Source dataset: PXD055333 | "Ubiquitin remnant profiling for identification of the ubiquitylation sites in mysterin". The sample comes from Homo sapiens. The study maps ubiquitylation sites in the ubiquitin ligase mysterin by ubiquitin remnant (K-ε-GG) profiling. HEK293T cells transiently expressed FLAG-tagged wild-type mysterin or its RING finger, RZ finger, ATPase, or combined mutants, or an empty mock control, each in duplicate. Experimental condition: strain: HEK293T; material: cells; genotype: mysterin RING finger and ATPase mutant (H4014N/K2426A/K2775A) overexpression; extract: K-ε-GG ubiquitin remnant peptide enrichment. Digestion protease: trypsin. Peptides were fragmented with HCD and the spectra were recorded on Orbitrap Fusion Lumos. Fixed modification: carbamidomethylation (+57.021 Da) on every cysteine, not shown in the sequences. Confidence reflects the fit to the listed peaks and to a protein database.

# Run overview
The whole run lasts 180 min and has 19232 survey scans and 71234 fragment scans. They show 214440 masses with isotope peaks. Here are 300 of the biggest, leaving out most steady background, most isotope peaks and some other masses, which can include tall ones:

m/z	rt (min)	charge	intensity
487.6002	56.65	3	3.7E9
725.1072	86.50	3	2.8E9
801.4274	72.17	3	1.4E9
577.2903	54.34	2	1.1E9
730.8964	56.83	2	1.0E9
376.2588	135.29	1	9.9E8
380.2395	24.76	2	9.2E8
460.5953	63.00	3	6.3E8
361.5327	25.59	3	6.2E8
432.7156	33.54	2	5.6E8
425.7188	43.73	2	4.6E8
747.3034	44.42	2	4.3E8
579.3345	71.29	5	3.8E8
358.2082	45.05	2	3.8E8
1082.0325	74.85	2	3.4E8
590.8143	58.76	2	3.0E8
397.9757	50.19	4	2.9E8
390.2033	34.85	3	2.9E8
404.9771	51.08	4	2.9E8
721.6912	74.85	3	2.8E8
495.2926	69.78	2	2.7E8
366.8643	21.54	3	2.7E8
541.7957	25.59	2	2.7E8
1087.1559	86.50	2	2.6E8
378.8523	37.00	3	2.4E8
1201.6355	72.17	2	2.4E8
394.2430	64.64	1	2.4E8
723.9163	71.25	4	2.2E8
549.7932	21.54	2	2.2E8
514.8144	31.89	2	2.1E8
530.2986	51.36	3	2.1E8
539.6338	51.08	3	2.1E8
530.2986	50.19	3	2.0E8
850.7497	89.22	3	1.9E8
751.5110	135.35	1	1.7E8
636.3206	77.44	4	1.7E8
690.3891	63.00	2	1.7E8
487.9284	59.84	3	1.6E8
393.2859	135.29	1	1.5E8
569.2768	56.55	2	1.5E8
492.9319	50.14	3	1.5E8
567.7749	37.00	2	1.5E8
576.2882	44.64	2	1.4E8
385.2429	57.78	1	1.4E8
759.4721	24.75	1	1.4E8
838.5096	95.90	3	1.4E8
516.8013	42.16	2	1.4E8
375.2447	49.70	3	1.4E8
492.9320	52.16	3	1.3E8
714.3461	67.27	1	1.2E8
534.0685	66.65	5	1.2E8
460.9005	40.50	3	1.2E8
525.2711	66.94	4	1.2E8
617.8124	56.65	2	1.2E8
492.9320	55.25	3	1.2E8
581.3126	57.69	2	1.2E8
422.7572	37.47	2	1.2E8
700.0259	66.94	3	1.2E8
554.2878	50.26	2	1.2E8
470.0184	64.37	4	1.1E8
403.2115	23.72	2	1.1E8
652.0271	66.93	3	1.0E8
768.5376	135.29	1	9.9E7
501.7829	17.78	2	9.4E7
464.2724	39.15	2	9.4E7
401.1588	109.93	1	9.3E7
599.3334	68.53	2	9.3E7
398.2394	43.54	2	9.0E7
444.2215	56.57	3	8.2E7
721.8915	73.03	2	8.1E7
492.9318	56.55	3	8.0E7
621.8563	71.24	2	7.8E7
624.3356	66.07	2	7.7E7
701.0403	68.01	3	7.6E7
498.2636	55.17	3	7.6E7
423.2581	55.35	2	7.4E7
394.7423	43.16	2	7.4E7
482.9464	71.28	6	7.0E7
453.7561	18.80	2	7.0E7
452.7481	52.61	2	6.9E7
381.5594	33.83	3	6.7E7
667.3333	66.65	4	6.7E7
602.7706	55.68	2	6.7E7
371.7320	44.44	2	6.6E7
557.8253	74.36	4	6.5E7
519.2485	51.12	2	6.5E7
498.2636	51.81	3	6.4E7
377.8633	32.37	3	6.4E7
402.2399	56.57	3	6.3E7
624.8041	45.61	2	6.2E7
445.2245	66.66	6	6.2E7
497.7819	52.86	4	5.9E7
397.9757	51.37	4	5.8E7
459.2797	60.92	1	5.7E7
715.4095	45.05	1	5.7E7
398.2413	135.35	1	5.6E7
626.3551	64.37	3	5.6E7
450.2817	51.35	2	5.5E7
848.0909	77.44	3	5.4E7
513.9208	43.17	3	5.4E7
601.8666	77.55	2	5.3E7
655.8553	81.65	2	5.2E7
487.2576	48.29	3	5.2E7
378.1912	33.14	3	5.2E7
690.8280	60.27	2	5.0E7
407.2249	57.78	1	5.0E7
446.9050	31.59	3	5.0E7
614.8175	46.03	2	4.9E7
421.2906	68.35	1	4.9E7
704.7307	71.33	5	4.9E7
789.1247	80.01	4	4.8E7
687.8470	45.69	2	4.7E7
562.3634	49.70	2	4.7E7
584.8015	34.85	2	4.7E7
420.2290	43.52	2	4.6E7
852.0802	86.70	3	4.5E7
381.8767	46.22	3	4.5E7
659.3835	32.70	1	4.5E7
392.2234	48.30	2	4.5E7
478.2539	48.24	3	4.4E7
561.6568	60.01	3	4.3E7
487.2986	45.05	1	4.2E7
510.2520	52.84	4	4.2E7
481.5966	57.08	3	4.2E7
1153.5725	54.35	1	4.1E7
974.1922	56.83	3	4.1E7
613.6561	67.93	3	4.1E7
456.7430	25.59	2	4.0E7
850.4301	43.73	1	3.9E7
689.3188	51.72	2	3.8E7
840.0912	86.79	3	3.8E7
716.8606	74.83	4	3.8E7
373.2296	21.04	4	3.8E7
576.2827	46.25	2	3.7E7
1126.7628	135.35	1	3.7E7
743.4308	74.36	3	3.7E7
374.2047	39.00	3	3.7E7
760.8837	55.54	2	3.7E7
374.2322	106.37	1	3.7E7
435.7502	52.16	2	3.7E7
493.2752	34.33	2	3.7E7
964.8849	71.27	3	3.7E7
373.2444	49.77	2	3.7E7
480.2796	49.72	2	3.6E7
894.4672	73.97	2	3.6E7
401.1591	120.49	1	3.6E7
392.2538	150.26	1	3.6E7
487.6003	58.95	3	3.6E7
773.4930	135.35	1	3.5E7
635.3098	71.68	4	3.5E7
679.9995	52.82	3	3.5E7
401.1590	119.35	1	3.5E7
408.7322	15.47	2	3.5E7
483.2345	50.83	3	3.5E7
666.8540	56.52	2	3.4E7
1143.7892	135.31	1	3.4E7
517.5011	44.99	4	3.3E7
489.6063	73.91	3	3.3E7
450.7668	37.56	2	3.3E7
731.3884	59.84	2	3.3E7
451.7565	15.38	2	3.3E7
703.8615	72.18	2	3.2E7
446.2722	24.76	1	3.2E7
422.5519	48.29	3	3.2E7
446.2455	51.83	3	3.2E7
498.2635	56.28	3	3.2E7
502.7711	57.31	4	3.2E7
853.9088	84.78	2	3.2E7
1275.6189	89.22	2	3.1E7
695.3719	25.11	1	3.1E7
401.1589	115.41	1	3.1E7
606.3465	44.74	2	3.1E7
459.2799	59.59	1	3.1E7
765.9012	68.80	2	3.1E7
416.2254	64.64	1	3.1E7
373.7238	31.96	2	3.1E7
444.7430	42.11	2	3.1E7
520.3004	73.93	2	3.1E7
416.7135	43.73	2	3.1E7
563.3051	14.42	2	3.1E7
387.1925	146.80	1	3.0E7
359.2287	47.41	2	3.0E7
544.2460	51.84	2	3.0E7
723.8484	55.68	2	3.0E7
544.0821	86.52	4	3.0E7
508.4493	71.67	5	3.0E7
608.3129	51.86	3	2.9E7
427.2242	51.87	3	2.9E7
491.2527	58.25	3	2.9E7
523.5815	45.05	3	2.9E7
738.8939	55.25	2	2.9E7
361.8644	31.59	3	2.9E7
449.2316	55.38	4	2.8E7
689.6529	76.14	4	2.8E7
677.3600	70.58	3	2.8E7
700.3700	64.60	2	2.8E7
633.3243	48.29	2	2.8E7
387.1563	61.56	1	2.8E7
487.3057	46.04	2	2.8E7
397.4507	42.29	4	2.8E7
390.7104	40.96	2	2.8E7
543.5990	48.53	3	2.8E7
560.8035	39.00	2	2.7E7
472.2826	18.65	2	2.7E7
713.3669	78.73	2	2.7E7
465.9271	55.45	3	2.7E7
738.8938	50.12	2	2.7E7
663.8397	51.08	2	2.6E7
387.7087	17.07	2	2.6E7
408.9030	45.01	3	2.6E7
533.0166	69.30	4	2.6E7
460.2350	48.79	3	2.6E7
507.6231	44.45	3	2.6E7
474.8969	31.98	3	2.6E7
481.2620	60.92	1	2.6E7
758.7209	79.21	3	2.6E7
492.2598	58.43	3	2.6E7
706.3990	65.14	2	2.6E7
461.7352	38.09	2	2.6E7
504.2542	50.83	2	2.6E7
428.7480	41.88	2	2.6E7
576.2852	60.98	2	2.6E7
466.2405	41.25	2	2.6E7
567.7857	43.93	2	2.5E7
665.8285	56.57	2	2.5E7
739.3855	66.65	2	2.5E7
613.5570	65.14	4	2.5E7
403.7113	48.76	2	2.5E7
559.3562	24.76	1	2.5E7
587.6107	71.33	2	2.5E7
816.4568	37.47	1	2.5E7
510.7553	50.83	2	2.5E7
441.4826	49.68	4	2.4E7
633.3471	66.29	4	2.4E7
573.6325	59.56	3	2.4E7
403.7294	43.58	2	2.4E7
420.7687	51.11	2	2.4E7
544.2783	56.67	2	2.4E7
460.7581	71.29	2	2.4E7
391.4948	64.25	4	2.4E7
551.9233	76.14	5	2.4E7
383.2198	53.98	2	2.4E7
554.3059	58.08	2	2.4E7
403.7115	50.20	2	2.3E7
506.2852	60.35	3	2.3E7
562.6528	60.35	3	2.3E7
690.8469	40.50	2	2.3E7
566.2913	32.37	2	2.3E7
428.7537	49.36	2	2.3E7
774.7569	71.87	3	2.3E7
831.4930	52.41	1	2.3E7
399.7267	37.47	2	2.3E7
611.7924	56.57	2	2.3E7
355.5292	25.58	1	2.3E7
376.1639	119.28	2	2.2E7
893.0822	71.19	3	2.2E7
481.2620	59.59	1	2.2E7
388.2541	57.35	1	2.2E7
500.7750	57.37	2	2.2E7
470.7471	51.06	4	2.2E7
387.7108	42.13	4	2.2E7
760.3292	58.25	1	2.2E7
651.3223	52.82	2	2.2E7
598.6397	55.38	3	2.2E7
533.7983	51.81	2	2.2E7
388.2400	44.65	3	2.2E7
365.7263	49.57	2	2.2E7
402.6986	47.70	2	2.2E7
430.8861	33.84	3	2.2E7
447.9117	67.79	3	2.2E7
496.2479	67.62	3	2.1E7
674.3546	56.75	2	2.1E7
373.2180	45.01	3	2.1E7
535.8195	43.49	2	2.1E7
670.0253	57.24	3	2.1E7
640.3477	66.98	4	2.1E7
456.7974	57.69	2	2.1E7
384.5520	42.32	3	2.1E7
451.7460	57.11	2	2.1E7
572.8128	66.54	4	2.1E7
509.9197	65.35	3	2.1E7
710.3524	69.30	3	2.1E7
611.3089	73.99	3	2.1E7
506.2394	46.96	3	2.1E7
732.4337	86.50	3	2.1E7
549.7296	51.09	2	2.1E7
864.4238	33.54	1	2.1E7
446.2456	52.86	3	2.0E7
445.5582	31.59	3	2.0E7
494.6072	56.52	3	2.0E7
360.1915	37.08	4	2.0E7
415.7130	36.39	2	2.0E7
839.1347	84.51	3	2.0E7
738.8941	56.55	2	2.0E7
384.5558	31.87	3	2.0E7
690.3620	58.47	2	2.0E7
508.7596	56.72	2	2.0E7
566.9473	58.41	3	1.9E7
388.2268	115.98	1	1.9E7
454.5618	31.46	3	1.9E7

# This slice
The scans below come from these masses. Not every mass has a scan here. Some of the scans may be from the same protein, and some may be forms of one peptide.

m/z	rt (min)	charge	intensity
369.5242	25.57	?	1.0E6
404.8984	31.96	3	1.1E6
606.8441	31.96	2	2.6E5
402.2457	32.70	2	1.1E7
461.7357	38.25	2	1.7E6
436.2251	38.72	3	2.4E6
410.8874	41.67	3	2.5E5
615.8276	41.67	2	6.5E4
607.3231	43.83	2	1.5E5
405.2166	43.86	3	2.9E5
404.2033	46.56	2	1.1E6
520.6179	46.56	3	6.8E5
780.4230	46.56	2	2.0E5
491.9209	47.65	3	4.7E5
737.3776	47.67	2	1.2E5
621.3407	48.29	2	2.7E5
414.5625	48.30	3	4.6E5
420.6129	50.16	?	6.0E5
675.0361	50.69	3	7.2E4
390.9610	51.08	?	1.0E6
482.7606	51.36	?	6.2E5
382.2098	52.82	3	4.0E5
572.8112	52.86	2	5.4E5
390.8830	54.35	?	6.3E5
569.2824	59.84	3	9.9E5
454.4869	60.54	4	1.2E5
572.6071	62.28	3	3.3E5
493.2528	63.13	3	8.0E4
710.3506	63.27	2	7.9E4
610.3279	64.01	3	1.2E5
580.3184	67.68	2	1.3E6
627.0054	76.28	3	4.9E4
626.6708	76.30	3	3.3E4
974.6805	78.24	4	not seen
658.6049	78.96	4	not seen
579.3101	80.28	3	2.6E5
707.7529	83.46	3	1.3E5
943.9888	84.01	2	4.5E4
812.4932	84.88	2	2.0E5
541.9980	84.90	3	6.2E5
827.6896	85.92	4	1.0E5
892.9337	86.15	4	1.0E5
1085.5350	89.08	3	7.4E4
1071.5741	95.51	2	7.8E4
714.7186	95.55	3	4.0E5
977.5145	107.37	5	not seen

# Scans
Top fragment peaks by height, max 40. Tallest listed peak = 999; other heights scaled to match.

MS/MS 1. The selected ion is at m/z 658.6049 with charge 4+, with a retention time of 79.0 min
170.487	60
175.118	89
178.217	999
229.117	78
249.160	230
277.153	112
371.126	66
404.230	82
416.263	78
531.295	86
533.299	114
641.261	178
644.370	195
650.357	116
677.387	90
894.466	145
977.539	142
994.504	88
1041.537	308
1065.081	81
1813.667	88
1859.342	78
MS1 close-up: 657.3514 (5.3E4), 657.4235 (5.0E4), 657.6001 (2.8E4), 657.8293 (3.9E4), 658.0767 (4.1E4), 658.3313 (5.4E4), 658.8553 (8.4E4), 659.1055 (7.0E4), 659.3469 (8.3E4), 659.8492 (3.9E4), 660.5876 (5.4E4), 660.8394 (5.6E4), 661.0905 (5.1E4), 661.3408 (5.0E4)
Fragment matches:
| m/z | ion |
|---|---|
| 175.118 | y1 |
| 416.263 | y4 |
| 531.295 | y5 |
| 644.370 | y6 |
| 677.387 | y12++ |
| 1065.081 | y17++ |
| 994.504 | b15++ |
Call: LM(+15.99)EIYQEK(+114.04)LYRPPPVLDALGR
Probability: 0.90
Source protein: Stalled ribosome sensor GCN1 (GCN1, Q92616)

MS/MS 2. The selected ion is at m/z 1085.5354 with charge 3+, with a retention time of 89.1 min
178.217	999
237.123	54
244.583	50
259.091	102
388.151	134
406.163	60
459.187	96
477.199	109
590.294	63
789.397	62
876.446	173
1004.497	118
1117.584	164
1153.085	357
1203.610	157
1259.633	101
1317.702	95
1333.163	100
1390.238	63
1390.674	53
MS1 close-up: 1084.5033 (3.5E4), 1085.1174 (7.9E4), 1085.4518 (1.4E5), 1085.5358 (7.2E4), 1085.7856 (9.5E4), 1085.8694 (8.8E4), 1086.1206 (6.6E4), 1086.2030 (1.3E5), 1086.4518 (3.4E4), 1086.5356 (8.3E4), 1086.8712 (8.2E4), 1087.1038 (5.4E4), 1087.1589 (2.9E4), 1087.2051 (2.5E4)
Fragment matches:
| m/z | ion |
|---|---|
| 789.397 | y7 |
| 876.446 | y8 |
| 1004.497 | y9 |
| 1117.584 | y10 |
| 1317.702 | y12 |
| 1153.085 | y20++ |
| 1203.610 | y21++ |
| 259.091 | b2 |
| 406.163 | b3 |
| 477.199 | b4 |
| 590.294 | b5 |
| 1333.163 | b23++ |
| 388.151 | b3-H2O |
| 459.187 | b4-H2O |
Call: EEFAIMQTPAGELYDK(+114.04)SIIQSAQQDSIK
Probability: 0.90
Source protein: Stalled ribosome sensor GCN1 (GCN1, Q92616)

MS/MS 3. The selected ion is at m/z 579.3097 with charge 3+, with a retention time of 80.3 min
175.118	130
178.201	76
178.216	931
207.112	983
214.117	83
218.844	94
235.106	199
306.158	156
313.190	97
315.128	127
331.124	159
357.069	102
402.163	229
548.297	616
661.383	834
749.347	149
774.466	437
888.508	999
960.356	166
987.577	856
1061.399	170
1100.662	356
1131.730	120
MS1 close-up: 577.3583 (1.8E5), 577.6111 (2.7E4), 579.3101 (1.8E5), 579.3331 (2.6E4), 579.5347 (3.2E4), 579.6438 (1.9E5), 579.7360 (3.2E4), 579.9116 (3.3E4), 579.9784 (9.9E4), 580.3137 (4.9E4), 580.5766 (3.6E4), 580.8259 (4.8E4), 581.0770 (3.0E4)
Fragment matches:
| m/z | ion |
|---|---|
| 175.118 | y1 |
| 306.158 | y2 |
| 548.297 | y3 |
| 661.383 | y4 |
| 774.466 | y5 |
| 888.508 | y6 |
| 987.577 | y7 |
| 1100.662 | y8 |
| 235.106 | b2 |
| 749.347 | b7 |
| 207.112 | a2 |
| 214.117 | VN internal |
| 313.190 | QAI internal |
| 315.128 | DQA internal |
| 331.124 | SDQ internal |
| 402.163 | SDQA internal |
Call: AYSDQAIVNLLK(+114.04)MR
Probability: 0.99
Source protein: Stalled ribosome sensor GCN1 (GCN1, Q92616)

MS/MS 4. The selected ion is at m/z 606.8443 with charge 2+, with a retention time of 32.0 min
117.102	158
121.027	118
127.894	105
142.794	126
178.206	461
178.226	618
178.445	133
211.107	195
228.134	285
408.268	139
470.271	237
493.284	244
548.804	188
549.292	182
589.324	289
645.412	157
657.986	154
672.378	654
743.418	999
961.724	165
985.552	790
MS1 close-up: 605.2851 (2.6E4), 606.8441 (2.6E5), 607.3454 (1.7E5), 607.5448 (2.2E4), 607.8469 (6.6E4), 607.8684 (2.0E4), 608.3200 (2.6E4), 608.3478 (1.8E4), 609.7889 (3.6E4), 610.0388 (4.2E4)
Fragment matches:
| m/z | ion |
|---|---|
| 672.378 | y6 |
| 743.418 | y7 |
| 985.552 | y8 |
| 493.284 | y8++ |
| 228.134 | b2 |
| 470.271 | b3 |
| 211.107 | b2-NH3 |
Call: VQK(+114.04)AGQQALR
Probability: 0.90
Source protein: Stalled ribosome sensor GCN1 (GCN1, Q92616)

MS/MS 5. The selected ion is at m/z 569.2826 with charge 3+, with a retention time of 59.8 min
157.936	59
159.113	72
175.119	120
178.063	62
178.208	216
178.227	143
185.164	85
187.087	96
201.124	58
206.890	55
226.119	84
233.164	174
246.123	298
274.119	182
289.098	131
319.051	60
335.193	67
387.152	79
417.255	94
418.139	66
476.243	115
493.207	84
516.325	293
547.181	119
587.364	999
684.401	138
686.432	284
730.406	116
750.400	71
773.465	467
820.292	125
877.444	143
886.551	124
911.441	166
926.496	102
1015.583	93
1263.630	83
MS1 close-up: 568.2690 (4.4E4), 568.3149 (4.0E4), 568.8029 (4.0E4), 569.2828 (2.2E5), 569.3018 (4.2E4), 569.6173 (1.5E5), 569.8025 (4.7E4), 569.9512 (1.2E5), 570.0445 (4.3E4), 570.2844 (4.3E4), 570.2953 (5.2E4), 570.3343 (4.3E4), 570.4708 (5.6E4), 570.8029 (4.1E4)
Fragment matches:
| m/z | ion |
|---|---|
| 175.119 | y1 |
| 417.255 | y2 |
| 516.325 | y3 |
| 587.364 | y4 |
| 686.432 | y5 |
| 773.465 | y6 |
| 886.551 | y7 |
| 1015.583 | y8 |
| 274.119 | b2 |
| 820.292 | b6 |
| 246.123 | a2 |
| 201.124 | LS internal |
| 289.098 | CQ internal |
| 387.152 | QEE internal |
| 418.139 | CQE internal |
| 547.181 | CQEE internal |
Call: SWCQEELSVAVK(+114.04)R
Probability: 0.99
Source protein: Stalled ribosome sensor GCN1 (GCN1, Q92616)

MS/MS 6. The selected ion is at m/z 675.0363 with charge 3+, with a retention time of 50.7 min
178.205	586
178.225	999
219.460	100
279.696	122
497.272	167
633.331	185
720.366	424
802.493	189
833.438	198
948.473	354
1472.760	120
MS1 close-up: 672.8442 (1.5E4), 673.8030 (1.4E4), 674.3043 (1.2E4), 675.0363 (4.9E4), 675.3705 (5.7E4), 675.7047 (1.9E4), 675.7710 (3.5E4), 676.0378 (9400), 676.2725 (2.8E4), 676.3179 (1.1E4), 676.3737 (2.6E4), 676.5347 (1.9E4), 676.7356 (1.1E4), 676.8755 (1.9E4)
Fragment matches:
| m/z | ion |
|---|---|
| 633.331 | y4 |
| 720.366 | y5 |
| 948.473 | y7 |
| 802.493 | b6 |
Call: K(+114.04)HLLPVTTADLSSK(+114.04)ER
Probability: 0.40
Source protein: Solute carrier family 35 member E1 (SLC35E1, Q96K37), if the peptide is right

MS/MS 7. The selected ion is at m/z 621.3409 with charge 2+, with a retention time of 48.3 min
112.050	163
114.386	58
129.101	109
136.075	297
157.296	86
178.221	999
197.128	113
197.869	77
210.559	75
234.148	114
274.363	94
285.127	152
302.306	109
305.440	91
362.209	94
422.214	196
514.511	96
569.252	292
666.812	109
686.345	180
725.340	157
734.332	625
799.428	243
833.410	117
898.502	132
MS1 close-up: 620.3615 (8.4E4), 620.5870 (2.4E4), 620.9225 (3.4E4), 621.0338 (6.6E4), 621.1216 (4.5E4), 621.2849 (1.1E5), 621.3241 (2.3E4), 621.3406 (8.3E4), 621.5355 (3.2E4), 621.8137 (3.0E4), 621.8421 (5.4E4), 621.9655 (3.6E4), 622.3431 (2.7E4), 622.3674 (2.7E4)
Fragment matches:
| m/z | ion |
|---|---|
| 686.345 | y6 |
| 799.428 | y7 |
| 898.502 | y8 |
| 129.101 | y1-H2O |
| 197.128 | b2-H2O |
Call: LTEVLTDSHVK
Probability: 0.90
Source protein: Stalled ribosome sensor GCN1 (GCN1, Q92616)

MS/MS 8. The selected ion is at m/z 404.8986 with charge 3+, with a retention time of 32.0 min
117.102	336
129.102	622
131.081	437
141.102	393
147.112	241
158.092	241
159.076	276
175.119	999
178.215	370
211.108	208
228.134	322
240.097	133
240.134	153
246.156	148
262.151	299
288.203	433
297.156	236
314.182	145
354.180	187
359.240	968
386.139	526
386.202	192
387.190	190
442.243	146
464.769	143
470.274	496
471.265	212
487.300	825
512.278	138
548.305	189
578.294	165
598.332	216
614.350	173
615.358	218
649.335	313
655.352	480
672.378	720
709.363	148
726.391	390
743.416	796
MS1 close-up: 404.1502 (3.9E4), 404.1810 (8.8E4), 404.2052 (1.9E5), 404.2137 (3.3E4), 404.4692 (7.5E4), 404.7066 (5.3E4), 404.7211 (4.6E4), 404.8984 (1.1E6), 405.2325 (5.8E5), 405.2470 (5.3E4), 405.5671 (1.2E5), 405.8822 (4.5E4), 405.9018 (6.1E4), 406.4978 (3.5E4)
Same neutral mass as scan 4, at another charge and at about the same time. Recurring here: that scan's b2, b3, y6 and y7.
Fragment matches:
| m/z | ion |
|---|---|
| 175.119 | y1 |
| 288.203 | y2 |
| 359.240 | y3 |
| 487.300 | y4 |
| 615.358 | y5 |
| 672.378 | y6 |
| 743.416 | y7 |
| 228.134 | b2 |
| 470.274 | b3 |
| 598.332 | b5 |
| 726.391 | b6 |
| 158.092 | y1-NH3 |
| 655.352 | y6-NH3 |
| 211.108 | b2-NH3 |
| 262.151 | b4-H2O++ |
| 709.363 | b6-NH3 |
| 314.182 | K(+114.04)A internal |
| 442.243 | QK(+114.04)A internal |
Call: VQK(+114.04)AGQQALR
Probability: 0.99
Source protein: Stalled ribosome sensor GCN1 (GCN1, Q92616)

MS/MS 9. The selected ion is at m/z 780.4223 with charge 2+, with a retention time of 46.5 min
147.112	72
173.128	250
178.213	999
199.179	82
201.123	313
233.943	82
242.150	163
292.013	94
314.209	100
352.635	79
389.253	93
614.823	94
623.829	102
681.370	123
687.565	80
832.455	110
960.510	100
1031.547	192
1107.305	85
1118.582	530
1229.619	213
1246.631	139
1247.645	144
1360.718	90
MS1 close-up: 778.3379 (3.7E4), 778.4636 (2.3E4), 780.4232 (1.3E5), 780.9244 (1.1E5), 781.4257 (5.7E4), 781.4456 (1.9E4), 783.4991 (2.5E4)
Fragment matches:
| m/z | ion |
|---|---|
| 147.112 | y1 |
| 389.253 | y2 |
| 832.455 | y6 |
| 960.510 | y7 |
| 1031.547 | y8 |
| 1118.582 | y9 |
| 1246.631 | y10 |
| 623.829 | y10++ |
| 201.123 | b2 |
| 314.209 | b3 |
| 1229.619 | y10-NH3 |
| 614.823 | y10-H2O++ |
| 173.128 | a2 |
| 242.150 | IQ internal |
| 1247.645 | y10 isotope |
Call: SIIQSAQQDSIK(+114.04)K
Probability: 0.98
Source protein: Stalled ribosome sensor GCN1 (GCN1, Q92616)

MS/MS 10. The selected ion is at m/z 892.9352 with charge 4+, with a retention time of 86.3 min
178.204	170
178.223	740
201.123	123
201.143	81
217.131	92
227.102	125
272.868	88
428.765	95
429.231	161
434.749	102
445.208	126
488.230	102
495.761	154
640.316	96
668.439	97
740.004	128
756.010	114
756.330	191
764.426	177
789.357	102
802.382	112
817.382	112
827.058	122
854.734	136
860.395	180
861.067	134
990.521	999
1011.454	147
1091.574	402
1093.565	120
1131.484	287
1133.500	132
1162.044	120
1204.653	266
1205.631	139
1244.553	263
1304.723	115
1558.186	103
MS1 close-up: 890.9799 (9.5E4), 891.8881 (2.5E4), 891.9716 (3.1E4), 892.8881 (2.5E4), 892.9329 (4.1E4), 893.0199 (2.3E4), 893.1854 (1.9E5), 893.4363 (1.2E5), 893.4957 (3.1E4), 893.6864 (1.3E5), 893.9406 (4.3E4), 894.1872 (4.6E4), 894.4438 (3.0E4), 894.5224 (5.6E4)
Fragment matches:
| m/z | ion |
|---|---|
| 764.426 | y6 |
| 990.521 | y8 |
| 495.761 | y8++ |
| 1091.574 | y9 |
| 1204.653 | y10 |
| 445.208 | b4 |
| 1133.500 | b19++ |
| 756.010 | b19+++ |
| 860.395 | b22+++ |
| 217.131 | a2 |
Call: FPAEDEFPDLSAHNNHMAK(+114.04)VLTPELYAELR
Probability: 0.60
Source protein: Creatine kinase B-type (CKB, P12277), if the peptide is right

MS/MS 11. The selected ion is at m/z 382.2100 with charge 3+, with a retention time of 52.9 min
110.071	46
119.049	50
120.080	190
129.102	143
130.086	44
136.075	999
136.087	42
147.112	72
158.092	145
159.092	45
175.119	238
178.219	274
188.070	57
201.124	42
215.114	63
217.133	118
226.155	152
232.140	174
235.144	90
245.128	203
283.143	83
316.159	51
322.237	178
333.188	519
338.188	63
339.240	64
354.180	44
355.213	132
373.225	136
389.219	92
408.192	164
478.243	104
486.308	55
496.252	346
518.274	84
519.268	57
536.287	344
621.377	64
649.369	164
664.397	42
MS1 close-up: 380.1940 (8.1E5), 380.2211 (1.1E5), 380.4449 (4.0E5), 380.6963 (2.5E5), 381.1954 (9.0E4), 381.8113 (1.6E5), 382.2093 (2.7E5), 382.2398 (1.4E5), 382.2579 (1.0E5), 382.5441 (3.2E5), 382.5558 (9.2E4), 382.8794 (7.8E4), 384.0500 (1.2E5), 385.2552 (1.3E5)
Fragment matches:
| m/z | ion |
|---|---|
| 175.119 | y1 |
| 232.140 | y2 |
| 333.188 | y3 |
| 496.252 | y4 |
| 226.155 | b2 |
| 373.225 | b3 |
| 536.287 | b4 |
| 649.369 | b5 |
| 158.092 | y1-NH3 |
| 215.114 | y2-NH3 |
| 316.159 | y3-NH3 |
| 478.243 | y4-H2O |
| 355.213 | b3-H2O |
| 518.274 | b4-H2O |
| 621.377 | a5 |
| 217.133 | PF-CO internal |
| 245.128 | PF internal |
| 408.192 | PFY internal |
| 120.080 | immonium F |
| 136.075 | immonium Y |
Call: KPFYLYTGR
Probability: 0.99
Source protein: Tryptophan--tRNA ligase, cytoplasmic (WARS1, P23381)

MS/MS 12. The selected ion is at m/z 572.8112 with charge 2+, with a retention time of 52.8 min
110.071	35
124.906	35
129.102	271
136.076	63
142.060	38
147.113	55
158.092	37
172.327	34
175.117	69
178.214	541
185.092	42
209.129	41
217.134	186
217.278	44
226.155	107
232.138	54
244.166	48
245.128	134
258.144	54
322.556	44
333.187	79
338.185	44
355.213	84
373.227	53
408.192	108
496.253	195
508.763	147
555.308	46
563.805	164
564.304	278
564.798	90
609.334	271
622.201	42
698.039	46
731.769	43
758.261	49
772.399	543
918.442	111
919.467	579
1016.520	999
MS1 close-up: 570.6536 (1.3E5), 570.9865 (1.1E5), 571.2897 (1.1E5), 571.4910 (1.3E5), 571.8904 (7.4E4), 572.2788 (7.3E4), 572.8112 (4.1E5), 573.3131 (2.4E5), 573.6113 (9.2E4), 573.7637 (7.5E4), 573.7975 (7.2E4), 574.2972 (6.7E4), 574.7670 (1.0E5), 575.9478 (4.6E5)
Same neutral mass as scan 11, in a different charge state and at about the same time. Shared peaks include scan 11's b2, b3, y1, y2, y3 and y4.
Fragment matches:
| m/z | ion |
|---|---|
| 175.117 | y1 |
| 232.138 | y2 |
| 333.187 | y3 |
| 496.253 | y4 |
| 609.334 | y5 |
| 772.399 | y6 |
| 919.467 | y7 |
| 1016.520 | y8 |
| 508.763 | y8++ |
| 226.155 | b2 |
| 373.227 | b3 |
| 158.092 | y1-NH3 |
| 209.129 | b2-NH3 |
| 355.213 | b3-H2O |
| 563.805 | p-H2O++ |
| 564.304 | p-NH3++ |
| 217.134 | PF-CO internal |
| 245.128 | PF internal |
| 408.192 | PFY internal |
| 136.076 | immonium Y |
Call: KPFYLYTGR
Probability: 0.99
Source protein: Tryptophan--tRNA ligase, cytoplasmic (WARS1, P23381)

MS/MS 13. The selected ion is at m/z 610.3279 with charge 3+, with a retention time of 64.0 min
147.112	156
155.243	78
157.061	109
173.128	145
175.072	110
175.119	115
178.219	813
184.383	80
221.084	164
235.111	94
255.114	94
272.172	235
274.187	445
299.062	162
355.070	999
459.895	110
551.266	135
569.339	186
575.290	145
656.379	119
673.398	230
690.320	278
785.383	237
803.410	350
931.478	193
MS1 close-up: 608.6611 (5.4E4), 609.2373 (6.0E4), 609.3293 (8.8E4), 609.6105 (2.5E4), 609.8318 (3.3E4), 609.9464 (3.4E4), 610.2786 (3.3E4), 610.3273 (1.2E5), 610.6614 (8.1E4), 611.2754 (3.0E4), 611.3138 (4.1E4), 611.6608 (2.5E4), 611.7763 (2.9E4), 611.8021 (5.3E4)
Fragment matches:
| m/z | ion |
|---|---|
| 175.119 | y1 |
| 274.187 | y2 |
| 575.290 | y4 |
| 690.320 | y5 |
| 803.410 | y6 |
| 931.478 | y7 |
| 569.339 | b5 |
| 656.379 | b6 |
| 785.383 | y6-H2O |
Call: RLEGLSK(+114.04)QLDWDVR
Probability: 0.99
Source protein: Ceramide synthase 6 (CERS6, Q6ZMG9)

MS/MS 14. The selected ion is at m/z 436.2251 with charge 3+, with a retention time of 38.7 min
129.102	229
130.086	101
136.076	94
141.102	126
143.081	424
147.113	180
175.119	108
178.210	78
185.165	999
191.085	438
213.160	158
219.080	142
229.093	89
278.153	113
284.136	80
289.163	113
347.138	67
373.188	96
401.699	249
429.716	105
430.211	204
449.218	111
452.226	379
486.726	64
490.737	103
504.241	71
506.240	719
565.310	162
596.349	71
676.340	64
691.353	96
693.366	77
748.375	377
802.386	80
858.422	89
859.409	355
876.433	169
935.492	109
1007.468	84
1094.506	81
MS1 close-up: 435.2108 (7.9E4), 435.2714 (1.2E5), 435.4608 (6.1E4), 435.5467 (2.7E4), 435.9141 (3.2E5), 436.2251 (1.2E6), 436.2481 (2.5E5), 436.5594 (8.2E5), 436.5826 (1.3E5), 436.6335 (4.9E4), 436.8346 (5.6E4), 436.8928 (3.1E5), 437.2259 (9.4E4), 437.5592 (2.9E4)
Fragment matches:
| m/z | ion |
|---|---|
| 147.113 | y1 |
| 278.153 | y2 |
| 449.218 | y4 |
| 506.240 | y5 |
| 748.375 | y6 |
| 876.433 | y7 |
| 1007.468 | y8 |
| 504.241 | y8++ |
| 1094.506 | y9 |
| 213.160 | b2 |
| 129.102 | y1-H2O |
| 130.086 | y1-NH3 |
| 859.409 | y7-NH3 |
| 430.211 | y7-NH3++ |
| 185.165 | a2 |
| 191.085 | SM-CO internal |
| 219.080 | SM internal |
| 229.093 | GGN internal |
| 347.138 | SMQ internal |
Call: VISMQK(+114.04)GGNMK
Probability: 0.99
Source protein: Creatine kinase B-type (CKB, P12277)

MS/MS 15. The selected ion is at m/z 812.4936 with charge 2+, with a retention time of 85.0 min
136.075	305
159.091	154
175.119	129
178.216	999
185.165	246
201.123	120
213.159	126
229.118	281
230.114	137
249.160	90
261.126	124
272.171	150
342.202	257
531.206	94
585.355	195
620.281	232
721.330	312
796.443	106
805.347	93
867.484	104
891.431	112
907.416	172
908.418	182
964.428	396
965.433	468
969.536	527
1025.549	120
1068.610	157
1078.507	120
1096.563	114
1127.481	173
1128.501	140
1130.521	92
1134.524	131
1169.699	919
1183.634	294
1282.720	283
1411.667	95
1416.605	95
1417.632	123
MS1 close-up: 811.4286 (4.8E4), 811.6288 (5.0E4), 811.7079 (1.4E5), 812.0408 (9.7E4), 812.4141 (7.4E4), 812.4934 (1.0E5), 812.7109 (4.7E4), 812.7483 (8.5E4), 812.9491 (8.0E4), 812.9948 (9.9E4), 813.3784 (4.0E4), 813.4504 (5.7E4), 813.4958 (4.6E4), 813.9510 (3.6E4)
Fragment matches:
| m/z | ion |
|---|---|
| 175.119 | y1 |
| 1169.699 | y9 |
| 585.355 | y9++ |
| 229.118 | b2 |
| 342.202 | b3 |
| 201.123 | a2 |
Call: DLILPTIQK(+114.04)SLLR
Probability: 0.90
Source protein: Stalled ribosome sensor GCN1 (GCN1, Q92616)
Probably mixed in: TGAIVDVPVGEELLGR [z=2] - b3 230.114, y9 969.536, y10 1068.610, y11 1183.634

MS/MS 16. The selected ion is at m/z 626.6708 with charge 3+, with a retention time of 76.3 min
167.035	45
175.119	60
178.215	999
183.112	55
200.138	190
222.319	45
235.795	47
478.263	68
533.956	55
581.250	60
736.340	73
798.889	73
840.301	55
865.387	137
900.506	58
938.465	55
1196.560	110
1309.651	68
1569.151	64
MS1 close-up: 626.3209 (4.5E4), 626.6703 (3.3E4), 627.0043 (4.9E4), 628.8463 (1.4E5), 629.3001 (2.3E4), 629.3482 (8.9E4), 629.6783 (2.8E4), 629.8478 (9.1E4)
Fragment matches:
| m/z | ion |
|---|---|
| 175.119 | y1 |
| 478.263 | y4 |
| 736.340 | y6 |
| 865.387 | y7 |
| 1196.560 | y10 |
| 1309.651 | y11 |
| 200.138 | a2 |
Call: NIVK(+114.04)LFAIEEETTTR
Probability: 0.90
Source protein: Serine/threonine-protein kinase TBK1 (TBK1, Q9UHD2)

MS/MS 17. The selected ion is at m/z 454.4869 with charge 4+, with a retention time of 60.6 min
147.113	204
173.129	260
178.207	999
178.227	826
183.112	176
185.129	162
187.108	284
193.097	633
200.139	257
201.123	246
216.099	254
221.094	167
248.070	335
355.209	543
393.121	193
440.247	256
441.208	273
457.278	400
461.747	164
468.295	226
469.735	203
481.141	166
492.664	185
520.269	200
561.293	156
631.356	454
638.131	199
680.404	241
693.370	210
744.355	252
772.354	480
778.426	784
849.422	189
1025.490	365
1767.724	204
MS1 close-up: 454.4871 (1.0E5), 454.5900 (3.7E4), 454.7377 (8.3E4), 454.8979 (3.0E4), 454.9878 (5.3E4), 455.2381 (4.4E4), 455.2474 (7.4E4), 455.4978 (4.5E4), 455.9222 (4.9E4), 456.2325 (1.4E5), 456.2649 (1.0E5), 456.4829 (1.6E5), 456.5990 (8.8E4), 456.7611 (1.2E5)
Fragment matches:
| m/z | ion |
|---|---|
| 147.113 | y1 |
| 355.209 | y3 |
| 468.295 | y4 |
| 631.356 | y5 |
| 778.426 | y6 |
| 469.735 | y7++ |
| 1025.490 | y8 |
| 457.278 | b4 |
| 200.139 | y2-H2O |
| 201.123 | y2-NH3 |
| 440.247 | b4-NH3 |
Call: KISQLGYSCFYIHAK
Probability: 0.99
Source protein: Probable ATP-dependent RNA helicase DDX6 (DDX6, P26196)

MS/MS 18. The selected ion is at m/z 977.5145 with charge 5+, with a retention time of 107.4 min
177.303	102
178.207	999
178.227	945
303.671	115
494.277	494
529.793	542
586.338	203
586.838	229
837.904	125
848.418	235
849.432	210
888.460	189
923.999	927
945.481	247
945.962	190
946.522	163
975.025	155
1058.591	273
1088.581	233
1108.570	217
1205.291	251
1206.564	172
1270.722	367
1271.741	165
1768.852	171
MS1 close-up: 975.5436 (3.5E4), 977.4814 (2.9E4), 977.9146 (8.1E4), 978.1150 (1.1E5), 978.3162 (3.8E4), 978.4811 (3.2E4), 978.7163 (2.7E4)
Fragment matches: no ion series assigned
Call: unassigned

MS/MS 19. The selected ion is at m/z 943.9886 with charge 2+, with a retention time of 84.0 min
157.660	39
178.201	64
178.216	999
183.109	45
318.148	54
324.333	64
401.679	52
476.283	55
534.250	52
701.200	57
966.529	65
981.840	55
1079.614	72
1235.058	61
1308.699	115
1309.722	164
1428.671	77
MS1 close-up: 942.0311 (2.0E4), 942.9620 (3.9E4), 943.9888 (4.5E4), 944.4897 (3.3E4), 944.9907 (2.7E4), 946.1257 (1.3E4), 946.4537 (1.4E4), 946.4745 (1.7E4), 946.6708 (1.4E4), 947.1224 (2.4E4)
Fragment matches:
| m/z | ion |
|---|---|
| 476.283 | y3 |
| 966.529 | y7 |
| 1079.614 | y8 |
| 1308.699 | y10 |
Call: FCTGLTQIETLFK(+114.04)SK
Probability: 0.80
Alternative assignments: FCTGLTQIETLFKSK(+114.04) (confidence 0.10)
Source protein: Creatine kinase B-type (CKB, P12277)

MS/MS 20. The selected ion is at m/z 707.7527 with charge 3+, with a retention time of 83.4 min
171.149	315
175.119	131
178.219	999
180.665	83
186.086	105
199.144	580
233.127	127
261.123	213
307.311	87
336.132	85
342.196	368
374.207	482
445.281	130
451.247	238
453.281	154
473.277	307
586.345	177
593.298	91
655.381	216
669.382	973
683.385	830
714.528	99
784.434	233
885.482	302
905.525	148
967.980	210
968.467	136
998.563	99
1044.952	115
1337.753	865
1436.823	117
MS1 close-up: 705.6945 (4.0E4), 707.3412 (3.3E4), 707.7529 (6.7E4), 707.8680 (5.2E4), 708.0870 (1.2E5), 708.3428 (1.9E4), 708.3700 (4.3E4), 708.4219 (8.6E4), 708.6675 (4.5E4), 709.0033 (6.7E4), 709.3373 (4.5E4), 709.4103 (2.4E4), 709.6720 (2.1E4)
Fragment matches:
| m/z | ion |
|---|---|
| 175.119 | y1 |
| 683.385 | y6 |
| 342.196 | y6++ |
| 784.434 | y7 |
| 885.482 | y8 |
| 998.563 | y9 |
| 1337.753 | y11 |
| 669.382 | y11++ |
| 1436.823 | y12 |
| 905.525 | y15++ |
| 199.144 | b2 |
| 171.149 | a2 |
| 233.127 | PY-CO internal |
| 261.123 | PY internal |
| 374.207 | LPY internal |
| 453.281 | PK(+114.04)L internal |
| 473.277 | VLPY internal |
| 655.381 | PK(+114.04)LTT internal |
Call: VVLPYLVPK(+114.04)LTTPPVNTR
Probability: 0.99
Source protein: Stalled ribosome sensor GCN1 (GCN1, Q92616)

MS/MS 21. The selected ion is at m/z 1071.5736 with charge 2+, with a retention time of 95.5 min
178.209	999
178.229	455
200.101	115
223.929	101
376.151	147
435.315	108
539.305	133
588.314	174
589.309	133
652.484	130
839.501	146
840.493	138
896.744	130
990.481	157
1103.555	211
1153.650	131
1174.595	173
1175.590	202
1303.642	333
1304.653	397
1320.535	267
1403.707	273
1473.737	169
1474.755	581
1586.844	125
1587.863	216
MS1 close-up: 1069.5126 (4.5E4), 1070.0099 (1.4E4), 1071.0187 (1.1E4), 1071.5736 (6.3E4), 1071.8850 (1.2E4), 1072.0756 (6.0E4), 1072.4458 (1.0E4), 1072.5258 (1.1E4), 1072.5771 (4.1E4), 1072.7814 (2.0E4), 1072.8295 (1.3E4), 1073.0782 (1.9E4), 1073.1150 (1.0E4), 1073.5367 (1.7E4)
Fragment matches:
| m/z | ion |
|---|---|
| 588.314 | y6 |
| 990.481 | y10 |
| 1103.555 | y11 |
| 1174.595 | y12 |
| 1303.642 | y13 |
| 1473.737 | y15 |
| 1586.844 | y16 |
| 839.501 | b7 |
| 1175.590 | y12 isotope |
| 1304.653 | y13 isotope |
Call: AIEK(+114.04)LAVEALSSLDGDLAGR
Probability: 0.90
Source protein: Creatine kinase B-type (CKB, P12277)

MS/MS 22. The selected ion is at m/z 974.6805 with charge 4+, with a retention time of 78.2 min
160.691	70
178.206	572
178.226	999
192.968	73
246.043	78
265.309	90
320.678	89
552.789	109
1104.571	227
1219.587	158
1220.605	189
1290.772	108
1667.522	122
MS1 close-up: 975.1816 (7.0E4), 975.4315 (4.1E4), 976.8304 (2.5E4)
Fragment matches:
| m/z | ion |
|---|---|
| 1104.571 | y10 |
| 552.789 | y10++ |
| 1219.587 | y11 |
Call: ADCPPGNPAPTSNHGPDATEAEEDFVDPWTVQTSSAK
Probability: 0.60
Source protein: Tryptophan--tRNA ligase, cytoplasmic (WARS1, P23381), if the peptide is right

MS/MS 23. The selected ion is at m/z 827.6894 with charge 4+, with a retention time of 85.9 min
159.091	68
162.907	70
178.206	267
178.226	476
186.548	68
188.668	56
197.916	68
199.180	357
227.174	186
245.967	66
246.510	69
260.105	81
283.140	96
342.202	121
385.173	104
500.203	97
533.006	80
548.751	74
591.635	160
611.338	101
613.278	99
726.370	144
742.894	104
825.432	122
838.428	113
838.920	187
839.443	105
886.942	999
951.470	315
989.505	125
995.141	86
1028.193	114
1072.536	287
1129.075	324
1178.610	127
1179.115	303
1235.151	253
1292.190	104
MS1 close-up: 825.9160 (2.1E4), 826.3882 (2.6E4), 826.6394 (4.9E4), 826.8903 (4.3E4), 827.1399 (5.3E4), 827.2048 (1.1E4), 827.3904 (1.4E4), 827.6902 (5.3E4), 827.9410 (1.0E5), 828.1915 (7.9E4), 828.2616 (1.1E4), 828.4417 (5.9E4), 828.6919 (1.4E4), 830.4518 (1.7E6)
Fragment matches:
| m/z | ion |
|---|---|
| 838.428 | y14++ |
| 886.942 | y15++ |
| 591.635 | y15+++ |
| 951.470 | y16++ |
| 1072.536 | y17++ |
| 1129.075 | y18++ |
| 1178.610 | y19++ |
| 1235.151 | y20++ |
| 989.505 | y25+++ |
| 227.174 | b2 |
| 342.202 | b3 |
| 726.370 | b7 |
| 839.443 | b8 |
| 199.180 | a2 |
| 385.173 | PSAE internal |
| 611.338 | PSAEII internal |
| 1179.115 | y19++ isotope |
Call: LLDPSAEIIVLK(+114.04)EPPTIRPNSPYDLCSR
Probability: 0.90
Source protein: Ubiquitin carboxyl-terminal hydrolase 28 (USP28, Q96RU2)

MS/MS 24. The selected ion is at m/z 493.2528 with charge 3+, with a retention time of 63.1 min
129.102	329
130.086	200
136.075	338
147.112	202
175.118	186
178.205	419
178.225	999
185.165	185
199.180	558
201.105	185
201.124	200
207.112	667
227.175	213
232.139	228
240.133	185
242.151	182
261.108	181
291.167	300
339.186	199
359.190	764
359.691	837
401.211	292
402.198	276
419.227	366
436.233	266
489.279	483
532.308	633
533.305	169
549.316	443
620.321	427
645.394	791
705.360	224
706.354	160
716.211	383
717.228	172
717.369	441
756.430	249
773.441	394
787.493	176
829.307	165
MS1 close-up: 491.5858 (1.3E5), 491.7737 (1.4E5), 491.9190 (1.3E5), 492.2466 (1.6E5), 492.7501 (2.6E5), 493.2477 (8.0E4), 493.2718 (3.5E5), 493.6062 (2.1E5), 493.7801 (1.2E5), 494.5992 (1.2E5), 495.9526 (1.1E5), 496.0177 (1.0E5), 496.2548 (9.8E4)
Fragment matches: no ion series assigned
Call: no peptide assigned

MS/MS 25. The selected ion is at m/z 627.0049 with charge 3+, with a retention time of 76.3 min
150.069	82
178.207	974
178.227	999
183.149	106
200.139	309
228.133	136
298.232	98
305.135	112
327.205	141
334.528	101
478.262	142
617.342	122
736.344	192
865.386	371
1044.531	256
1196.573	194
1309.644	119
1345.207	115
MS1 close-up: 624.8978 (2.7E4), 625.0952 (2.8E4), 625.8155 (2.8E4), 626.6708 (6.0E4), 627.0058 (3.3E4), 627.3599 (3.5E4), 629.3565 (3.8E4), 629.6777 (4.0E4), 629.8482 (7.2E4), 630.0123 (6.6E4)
Fragment matches:
| m/z | ion |
|---|---|
| 478.262 | y4 |
| 736.344 | y6 |
| 865.386 | y7 |
| 1196.573 | y10 |
| 228.133 | b2 |
| 327.205 | b3 |
| 200.139 | a2 |
Call: NIVK(+114.04)LFAIEEETTTR as its M+1 isotope
Probability: 0.99
Source protein: Serine/threonine-protein kinase TBK1 (TBK1, Q9UHD2)

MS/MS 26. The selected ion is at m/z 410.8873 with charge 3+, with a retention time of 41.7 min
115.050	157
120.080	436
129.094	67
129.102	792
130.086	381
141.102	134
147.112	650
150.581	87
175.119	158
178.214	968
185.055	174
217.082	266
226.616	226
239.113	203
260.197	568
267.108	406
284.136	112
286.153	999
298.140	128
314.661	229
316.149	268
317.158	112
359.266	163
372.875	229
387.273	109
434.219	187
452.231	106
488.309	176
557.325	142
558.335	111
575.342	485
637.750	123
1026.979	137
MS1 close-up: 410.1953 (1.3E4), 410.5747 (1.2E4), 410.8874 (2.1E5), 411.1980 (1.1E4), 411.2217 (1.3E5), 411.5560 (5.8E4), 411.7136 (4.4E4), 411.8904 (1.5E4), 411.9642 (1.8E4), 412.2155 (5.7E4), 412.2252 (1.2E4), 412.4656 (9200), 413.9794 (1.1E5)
Fragment matches:
| m/z | ion |
|---|---|
| 147.112 | y1 |
| 260.197 | y2 |
| 359.266 | y3 |
| 488.309 | y4 |
| 575.342 | y5 |
| 267.108 | b2 |
| 129.102 | y1-H2O |
| 130.086 | y1-NH3 |
| 557.325 | y5-H2O |
| 239.113 | a2 |
| 298.140 | SEV-H2O internal |
| 316.149 | SEV internal |
| 120.080 | immonium F |
Call: HEK(+114.04)FSEVLK
Probability: 0.99
Source protein: Creatine kinase B-type (CKB, P12277)

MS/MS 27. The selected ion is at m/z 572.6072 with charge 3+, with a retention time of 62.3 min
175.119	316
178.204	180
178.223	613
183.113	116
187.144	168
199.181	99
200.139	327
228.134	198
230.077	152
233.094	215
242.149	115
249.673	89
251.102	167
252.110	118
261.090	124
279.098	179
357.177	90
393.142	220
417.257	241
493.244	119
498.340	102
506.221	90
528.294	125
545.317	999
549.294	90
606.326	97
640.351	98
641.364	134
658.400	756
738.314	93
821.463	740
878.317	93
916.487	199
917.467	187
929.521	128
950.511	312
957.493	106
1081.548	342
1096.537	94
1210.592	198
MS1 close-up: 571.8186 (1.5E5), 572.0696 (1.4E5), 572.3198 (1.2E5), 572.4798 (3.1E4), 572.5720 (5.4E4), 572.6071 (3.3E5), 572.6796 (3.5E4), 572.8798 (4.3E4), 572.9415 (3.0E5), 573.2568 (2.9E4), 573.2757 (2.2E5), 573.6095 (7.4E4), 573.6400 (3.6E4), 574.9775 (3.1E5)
Fragment matches:
| m/z | ion |
|---|---|
| 175.119 | y1 |
| 417.257 | y2 |
| 545.317 | y3 |
| 658.400 | y4 |
| 821.463 | y5 |
| 950.511 | y6 |
| 1081.548 | y7 |
| 1210.592 | y8 |
| 279.098 | b2 |
| 393.142 | b3 |
| 506.221 | b4 |
| 528.294 | y3-NH3 |
| 261.090 | b2-H2O |
| 878.317 | b7-NH3 |
| 251.102 | a2 |
| 200.139 | NL-CO internal |
| 228.134 | NL internal |
| 230.077 | DN internal |
| 242.149 | LQ internal |
| 357.177 | NLE internal |
Call: YDNLEMEYLQK(+114.04)R
Probability: 0.99
Source protein: Nuclear pore complex protein Nup133 (NUP133, Q8WUM0)

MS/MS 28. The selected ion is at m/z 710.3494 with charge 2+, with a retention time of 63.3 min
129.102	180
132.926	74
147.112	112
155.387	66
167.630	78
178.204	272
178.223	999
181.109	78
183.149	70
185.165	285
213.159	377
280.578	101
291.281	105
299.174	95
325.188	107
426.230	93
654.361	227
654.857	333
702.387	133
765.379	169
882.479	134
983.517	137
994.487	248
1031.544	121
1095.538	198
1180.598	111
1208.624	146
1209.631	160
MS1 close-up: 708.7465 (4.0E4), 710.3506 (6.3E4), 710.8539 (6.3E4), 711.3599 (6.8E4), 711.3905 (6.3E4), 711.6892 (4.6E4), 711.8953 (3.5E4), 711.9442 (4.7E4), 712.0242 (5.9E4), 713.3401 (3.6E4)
Fragment matches: no ion series assigned
Call: unknown

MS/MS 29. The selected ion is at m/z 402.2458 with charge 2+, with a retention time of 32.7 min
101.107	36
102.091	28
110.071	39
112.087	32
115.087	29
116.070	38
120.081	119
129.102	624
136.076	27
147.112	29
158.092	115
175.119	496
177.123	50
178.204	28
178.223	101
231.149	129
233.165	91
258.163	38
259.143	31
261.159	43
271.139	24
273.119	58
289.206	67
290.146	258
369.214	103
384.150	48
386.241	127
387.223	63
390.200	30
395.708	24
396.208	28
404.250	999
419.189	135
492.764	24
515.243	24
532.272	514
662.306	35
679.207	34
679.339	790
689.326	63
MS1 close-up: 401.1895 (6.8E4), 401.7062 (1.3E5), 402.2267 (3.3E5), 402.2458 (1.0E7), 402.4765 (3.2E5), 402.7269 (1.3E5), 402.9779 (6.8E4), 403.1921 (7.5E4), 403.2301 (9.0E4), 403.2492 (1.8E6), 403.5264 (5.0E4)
Fragment matches: no ion series assigned
Call: unassigned

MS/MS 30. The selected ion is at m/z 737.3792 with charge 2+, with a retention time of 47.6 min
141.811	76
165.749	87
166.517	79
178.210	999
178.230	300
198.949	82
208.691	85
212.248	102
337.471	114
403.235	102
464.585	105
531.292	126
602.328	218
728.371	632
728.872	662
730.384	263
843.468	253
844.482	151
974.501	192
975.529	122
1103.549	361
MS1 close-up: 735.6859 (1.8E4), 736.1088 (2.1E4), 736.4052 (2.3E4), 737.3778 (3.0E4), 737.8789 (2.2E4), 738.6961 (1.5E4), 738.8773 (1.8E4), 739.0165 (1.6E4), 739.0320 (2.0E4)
Fragment matches:
| m/z | ion |
|---|---|
| 403.235 | y3 |
| 531.292 | y4 |
| 602.328 | y5 |
| 730.384 | y6 |
| 843.468 | y7 |
| 974.501 | y8 |
| 1103.549 | y9 |
| 728.371 | p-H2O++ |
| 728.872 | p-NH3++ |
Call: QK(+114.04)EMLQAQLDR
Probability: 0.99
Source protein: Stalled ribosome sensor GCN1 (GCN1, Q92616)

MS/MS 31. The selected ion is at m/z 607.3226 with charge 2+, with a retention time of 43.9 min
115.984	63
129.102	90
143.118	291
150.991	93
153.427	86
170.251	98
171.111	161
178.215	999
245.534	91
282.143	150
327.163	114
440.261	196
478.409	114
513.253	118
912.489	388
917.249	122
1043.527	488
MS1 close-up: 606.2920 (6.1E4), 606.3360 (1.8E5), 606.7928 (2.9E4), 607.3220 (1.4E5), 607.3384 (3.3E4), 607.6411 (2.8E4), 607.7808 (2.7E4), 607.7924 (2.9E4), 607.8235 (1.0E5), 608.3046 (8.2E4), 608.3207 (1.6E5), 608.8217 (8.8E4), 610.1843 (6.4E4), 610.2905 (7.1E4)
Fragment matches:
| m/z | ion |
|---|---|
| 440.261 | y4 |
| 912.489 | y9 |
| 1043.527 | y10 |
| 171.111 | b2 |
| 129.102 | y1-H2O |
| 143.118 | a2 |
Call: AVMSNLSAHGVK
Probability: 0.85
Source protein: Stalled ribosome sensor GCN1 (GCN1, Q92616)

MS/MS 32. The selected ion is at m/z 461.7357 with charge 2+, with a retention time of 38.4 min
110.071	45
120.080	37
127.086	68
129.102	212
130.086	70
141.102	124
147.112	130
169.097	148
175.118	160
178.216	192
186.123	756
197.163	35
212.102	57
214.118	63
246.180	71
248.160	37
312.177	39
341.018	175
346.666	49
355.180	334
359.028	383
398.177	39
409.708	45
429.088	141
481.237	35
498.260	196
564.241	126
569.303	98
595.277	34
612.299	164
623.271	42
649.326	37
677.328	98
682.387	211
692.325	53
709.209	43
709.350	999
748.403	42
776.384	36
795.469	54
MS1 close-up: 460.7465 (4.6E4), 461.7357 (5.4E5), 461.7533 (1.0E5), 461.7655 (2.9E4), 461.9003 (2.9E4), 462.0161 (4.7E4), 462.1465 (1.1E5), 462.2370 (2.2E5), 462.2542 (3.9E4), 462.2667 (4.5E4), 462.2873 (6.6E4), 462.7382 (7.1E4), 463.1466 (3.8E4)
Fragment matches:
| m/z | ion |
|---|---|
| 175.118 | y1 |
| 312.177 | y2 |
| 498.260 | y3 |
| 612.299 | y4 |
| 709.350 | y5 |
| 355.180 | y5++ |
| 214.118 | b2 |
| 595.277 | y4-NH3 |
| 692.325 | y5-NH3 |
| 346.666 | y5-NH3++ |
| 186.123 | a2 |
| 212.102 | PN internal |
| 110.071 | immonium H |
Call: NVPNWHR
Probability: 0.99
Source protein: GTP-binding nuclear protein Ran (RAN, P62826)

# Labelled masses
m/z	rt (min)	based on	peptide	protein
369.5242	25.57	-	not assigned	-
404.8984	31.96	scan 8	VQK(+114.04)AGQQALR	GCN1
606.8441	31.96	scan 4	VQK(+114.04)AGQQALR	GCN1
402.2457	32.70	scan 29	not assigned	-
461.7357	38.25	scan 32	NVPNWHR	RAN
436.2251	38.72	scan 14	VISMQK(+114.04)GGNMK	CKB
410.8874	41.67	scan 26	HEK(+114.04)FSEVLK	CKB
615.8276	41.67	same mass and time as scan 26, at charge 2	HEK(+114.04)FSEVLK	CKB
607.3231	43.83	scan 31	AVMSNLSAHGVK	GCN1
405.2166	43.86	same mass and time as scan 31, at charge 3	AVMSNLSAHGVK	GCN1
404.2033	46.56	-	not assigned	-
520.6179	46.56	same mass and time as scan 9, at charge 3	SIIQSAQQDSIK(+114.04)K	GCN1
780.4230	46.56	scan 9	SIIQSAQQDSIK(+114.04)K	GCN1
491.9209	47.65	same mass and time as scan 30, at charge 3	QK(+114.04)EMLQAQLDR	GCN1
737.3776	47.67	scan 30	QK(+114.04)EMLQAQLDR	GCN1
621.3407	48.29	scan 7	LTEVLTDSHVK	GCN1
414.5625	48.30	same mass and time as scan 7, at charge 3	LTEVLTDSHVK	GCN1
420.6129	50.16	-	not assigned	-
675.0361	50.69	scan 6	K(+114.04)HLLPVTTADLSSK(+114.04)ER (only a guess)	SLC35E1, if the peptide is right
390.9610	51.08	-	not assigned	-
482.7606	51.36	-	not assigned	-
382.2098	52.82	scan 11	KPFYLYTGR	WARS1
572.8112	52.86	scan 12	KPFYLYTGR	WARS1
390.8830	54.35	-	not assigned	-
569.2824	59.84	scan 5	SWCQEELSVAVK(+114.04)R	GCN1
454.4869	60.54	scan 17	KISQLGYSCFYIHAK	DDX6
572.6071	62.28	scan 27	YDNLEMEYLQK(+114.04)R	NUP133
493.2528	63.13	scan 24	not assigned	-
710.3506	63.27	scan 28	not assigned	-
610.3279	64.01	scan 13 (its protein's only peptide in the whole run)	RLEGLSK(+114.04)QLDWDVR	CERS6 (rests on one peptide)
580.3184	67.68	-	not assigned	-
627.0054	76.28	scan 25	NIVK(+114.04)LFAIEEETTTR as its M+1 isotope	TBK1
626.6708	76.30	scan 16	NIVK(+114.04)LFAIEEETTTR	TBK1
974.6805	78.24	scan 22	ADCPPGNPAPTSNHGPDATEAEEDFVDPWTVQTSSAK (uncertain)	WARS1, if the peptide is right
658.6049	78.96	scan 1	LM(+15.99)EIYQEK(+114.04)LYRPPPVLDALGR	GCN1
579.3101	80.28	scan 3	AYSDQAIVNLLK(+114.04)MR	GCN1
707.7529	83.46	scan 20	VVLPYLVPK(+114.04)LTTPPVNTR	GCN1
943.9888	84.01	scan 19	FCTGLTQIETLFK(+114.04)SK (site uncertain)	CKB
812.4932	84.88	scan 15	DLILPTIQK(+114.04)SLLR	GCN1
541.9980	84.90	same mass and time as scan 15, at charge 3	DLILPTIQK(+114.04)SLLR	GCN1
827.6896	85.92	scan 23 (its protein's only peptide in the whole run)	LLDPSAEIIVLK(+114.04)EPPTIRPNSPYDLCSR	USP28 (rests on one peptide)
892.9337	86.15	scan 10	FPAEDEFPDLSAHNNHMAK(+114.04)VLTPELYAELR (uncertain)	CKB, if the peptide is right
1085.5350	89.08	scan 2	EEFAIMQTPAGELYDK(+114.04)SIIQSAQQDSIK	GCN1
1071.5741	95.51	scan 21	AIEK(+114.04)LAVEALSSLDGDLAGR	CKB
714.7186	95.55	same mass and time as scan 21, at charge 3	AIEK(+114.04)LAVEALSSLDGDLAGR	CKB
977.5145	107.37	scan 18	not assigned	-

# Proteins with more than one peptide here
- Scans 1, 2, 3, 4, 5, 7, 8, 9, 15, 20, 30 and 31: 11 peptides of Stalled ribosome sensor GCN1 (GCN1, Q92616). These scans cover residues 260-272, 761-789, 830-840, 937-949, 1201-1221, 1485-1496, 1543-1563, 2075-2092 and 2610-2623 of its 2671 residues.
- Scans 14, 19, 21 and 26: 4 peptides of Creatine kinase B-type (CKB, P12277). These scans cover residues 153-172, 237-247, 253-267 and 305-313 of its 381 residues. Scan 10 may belong here too.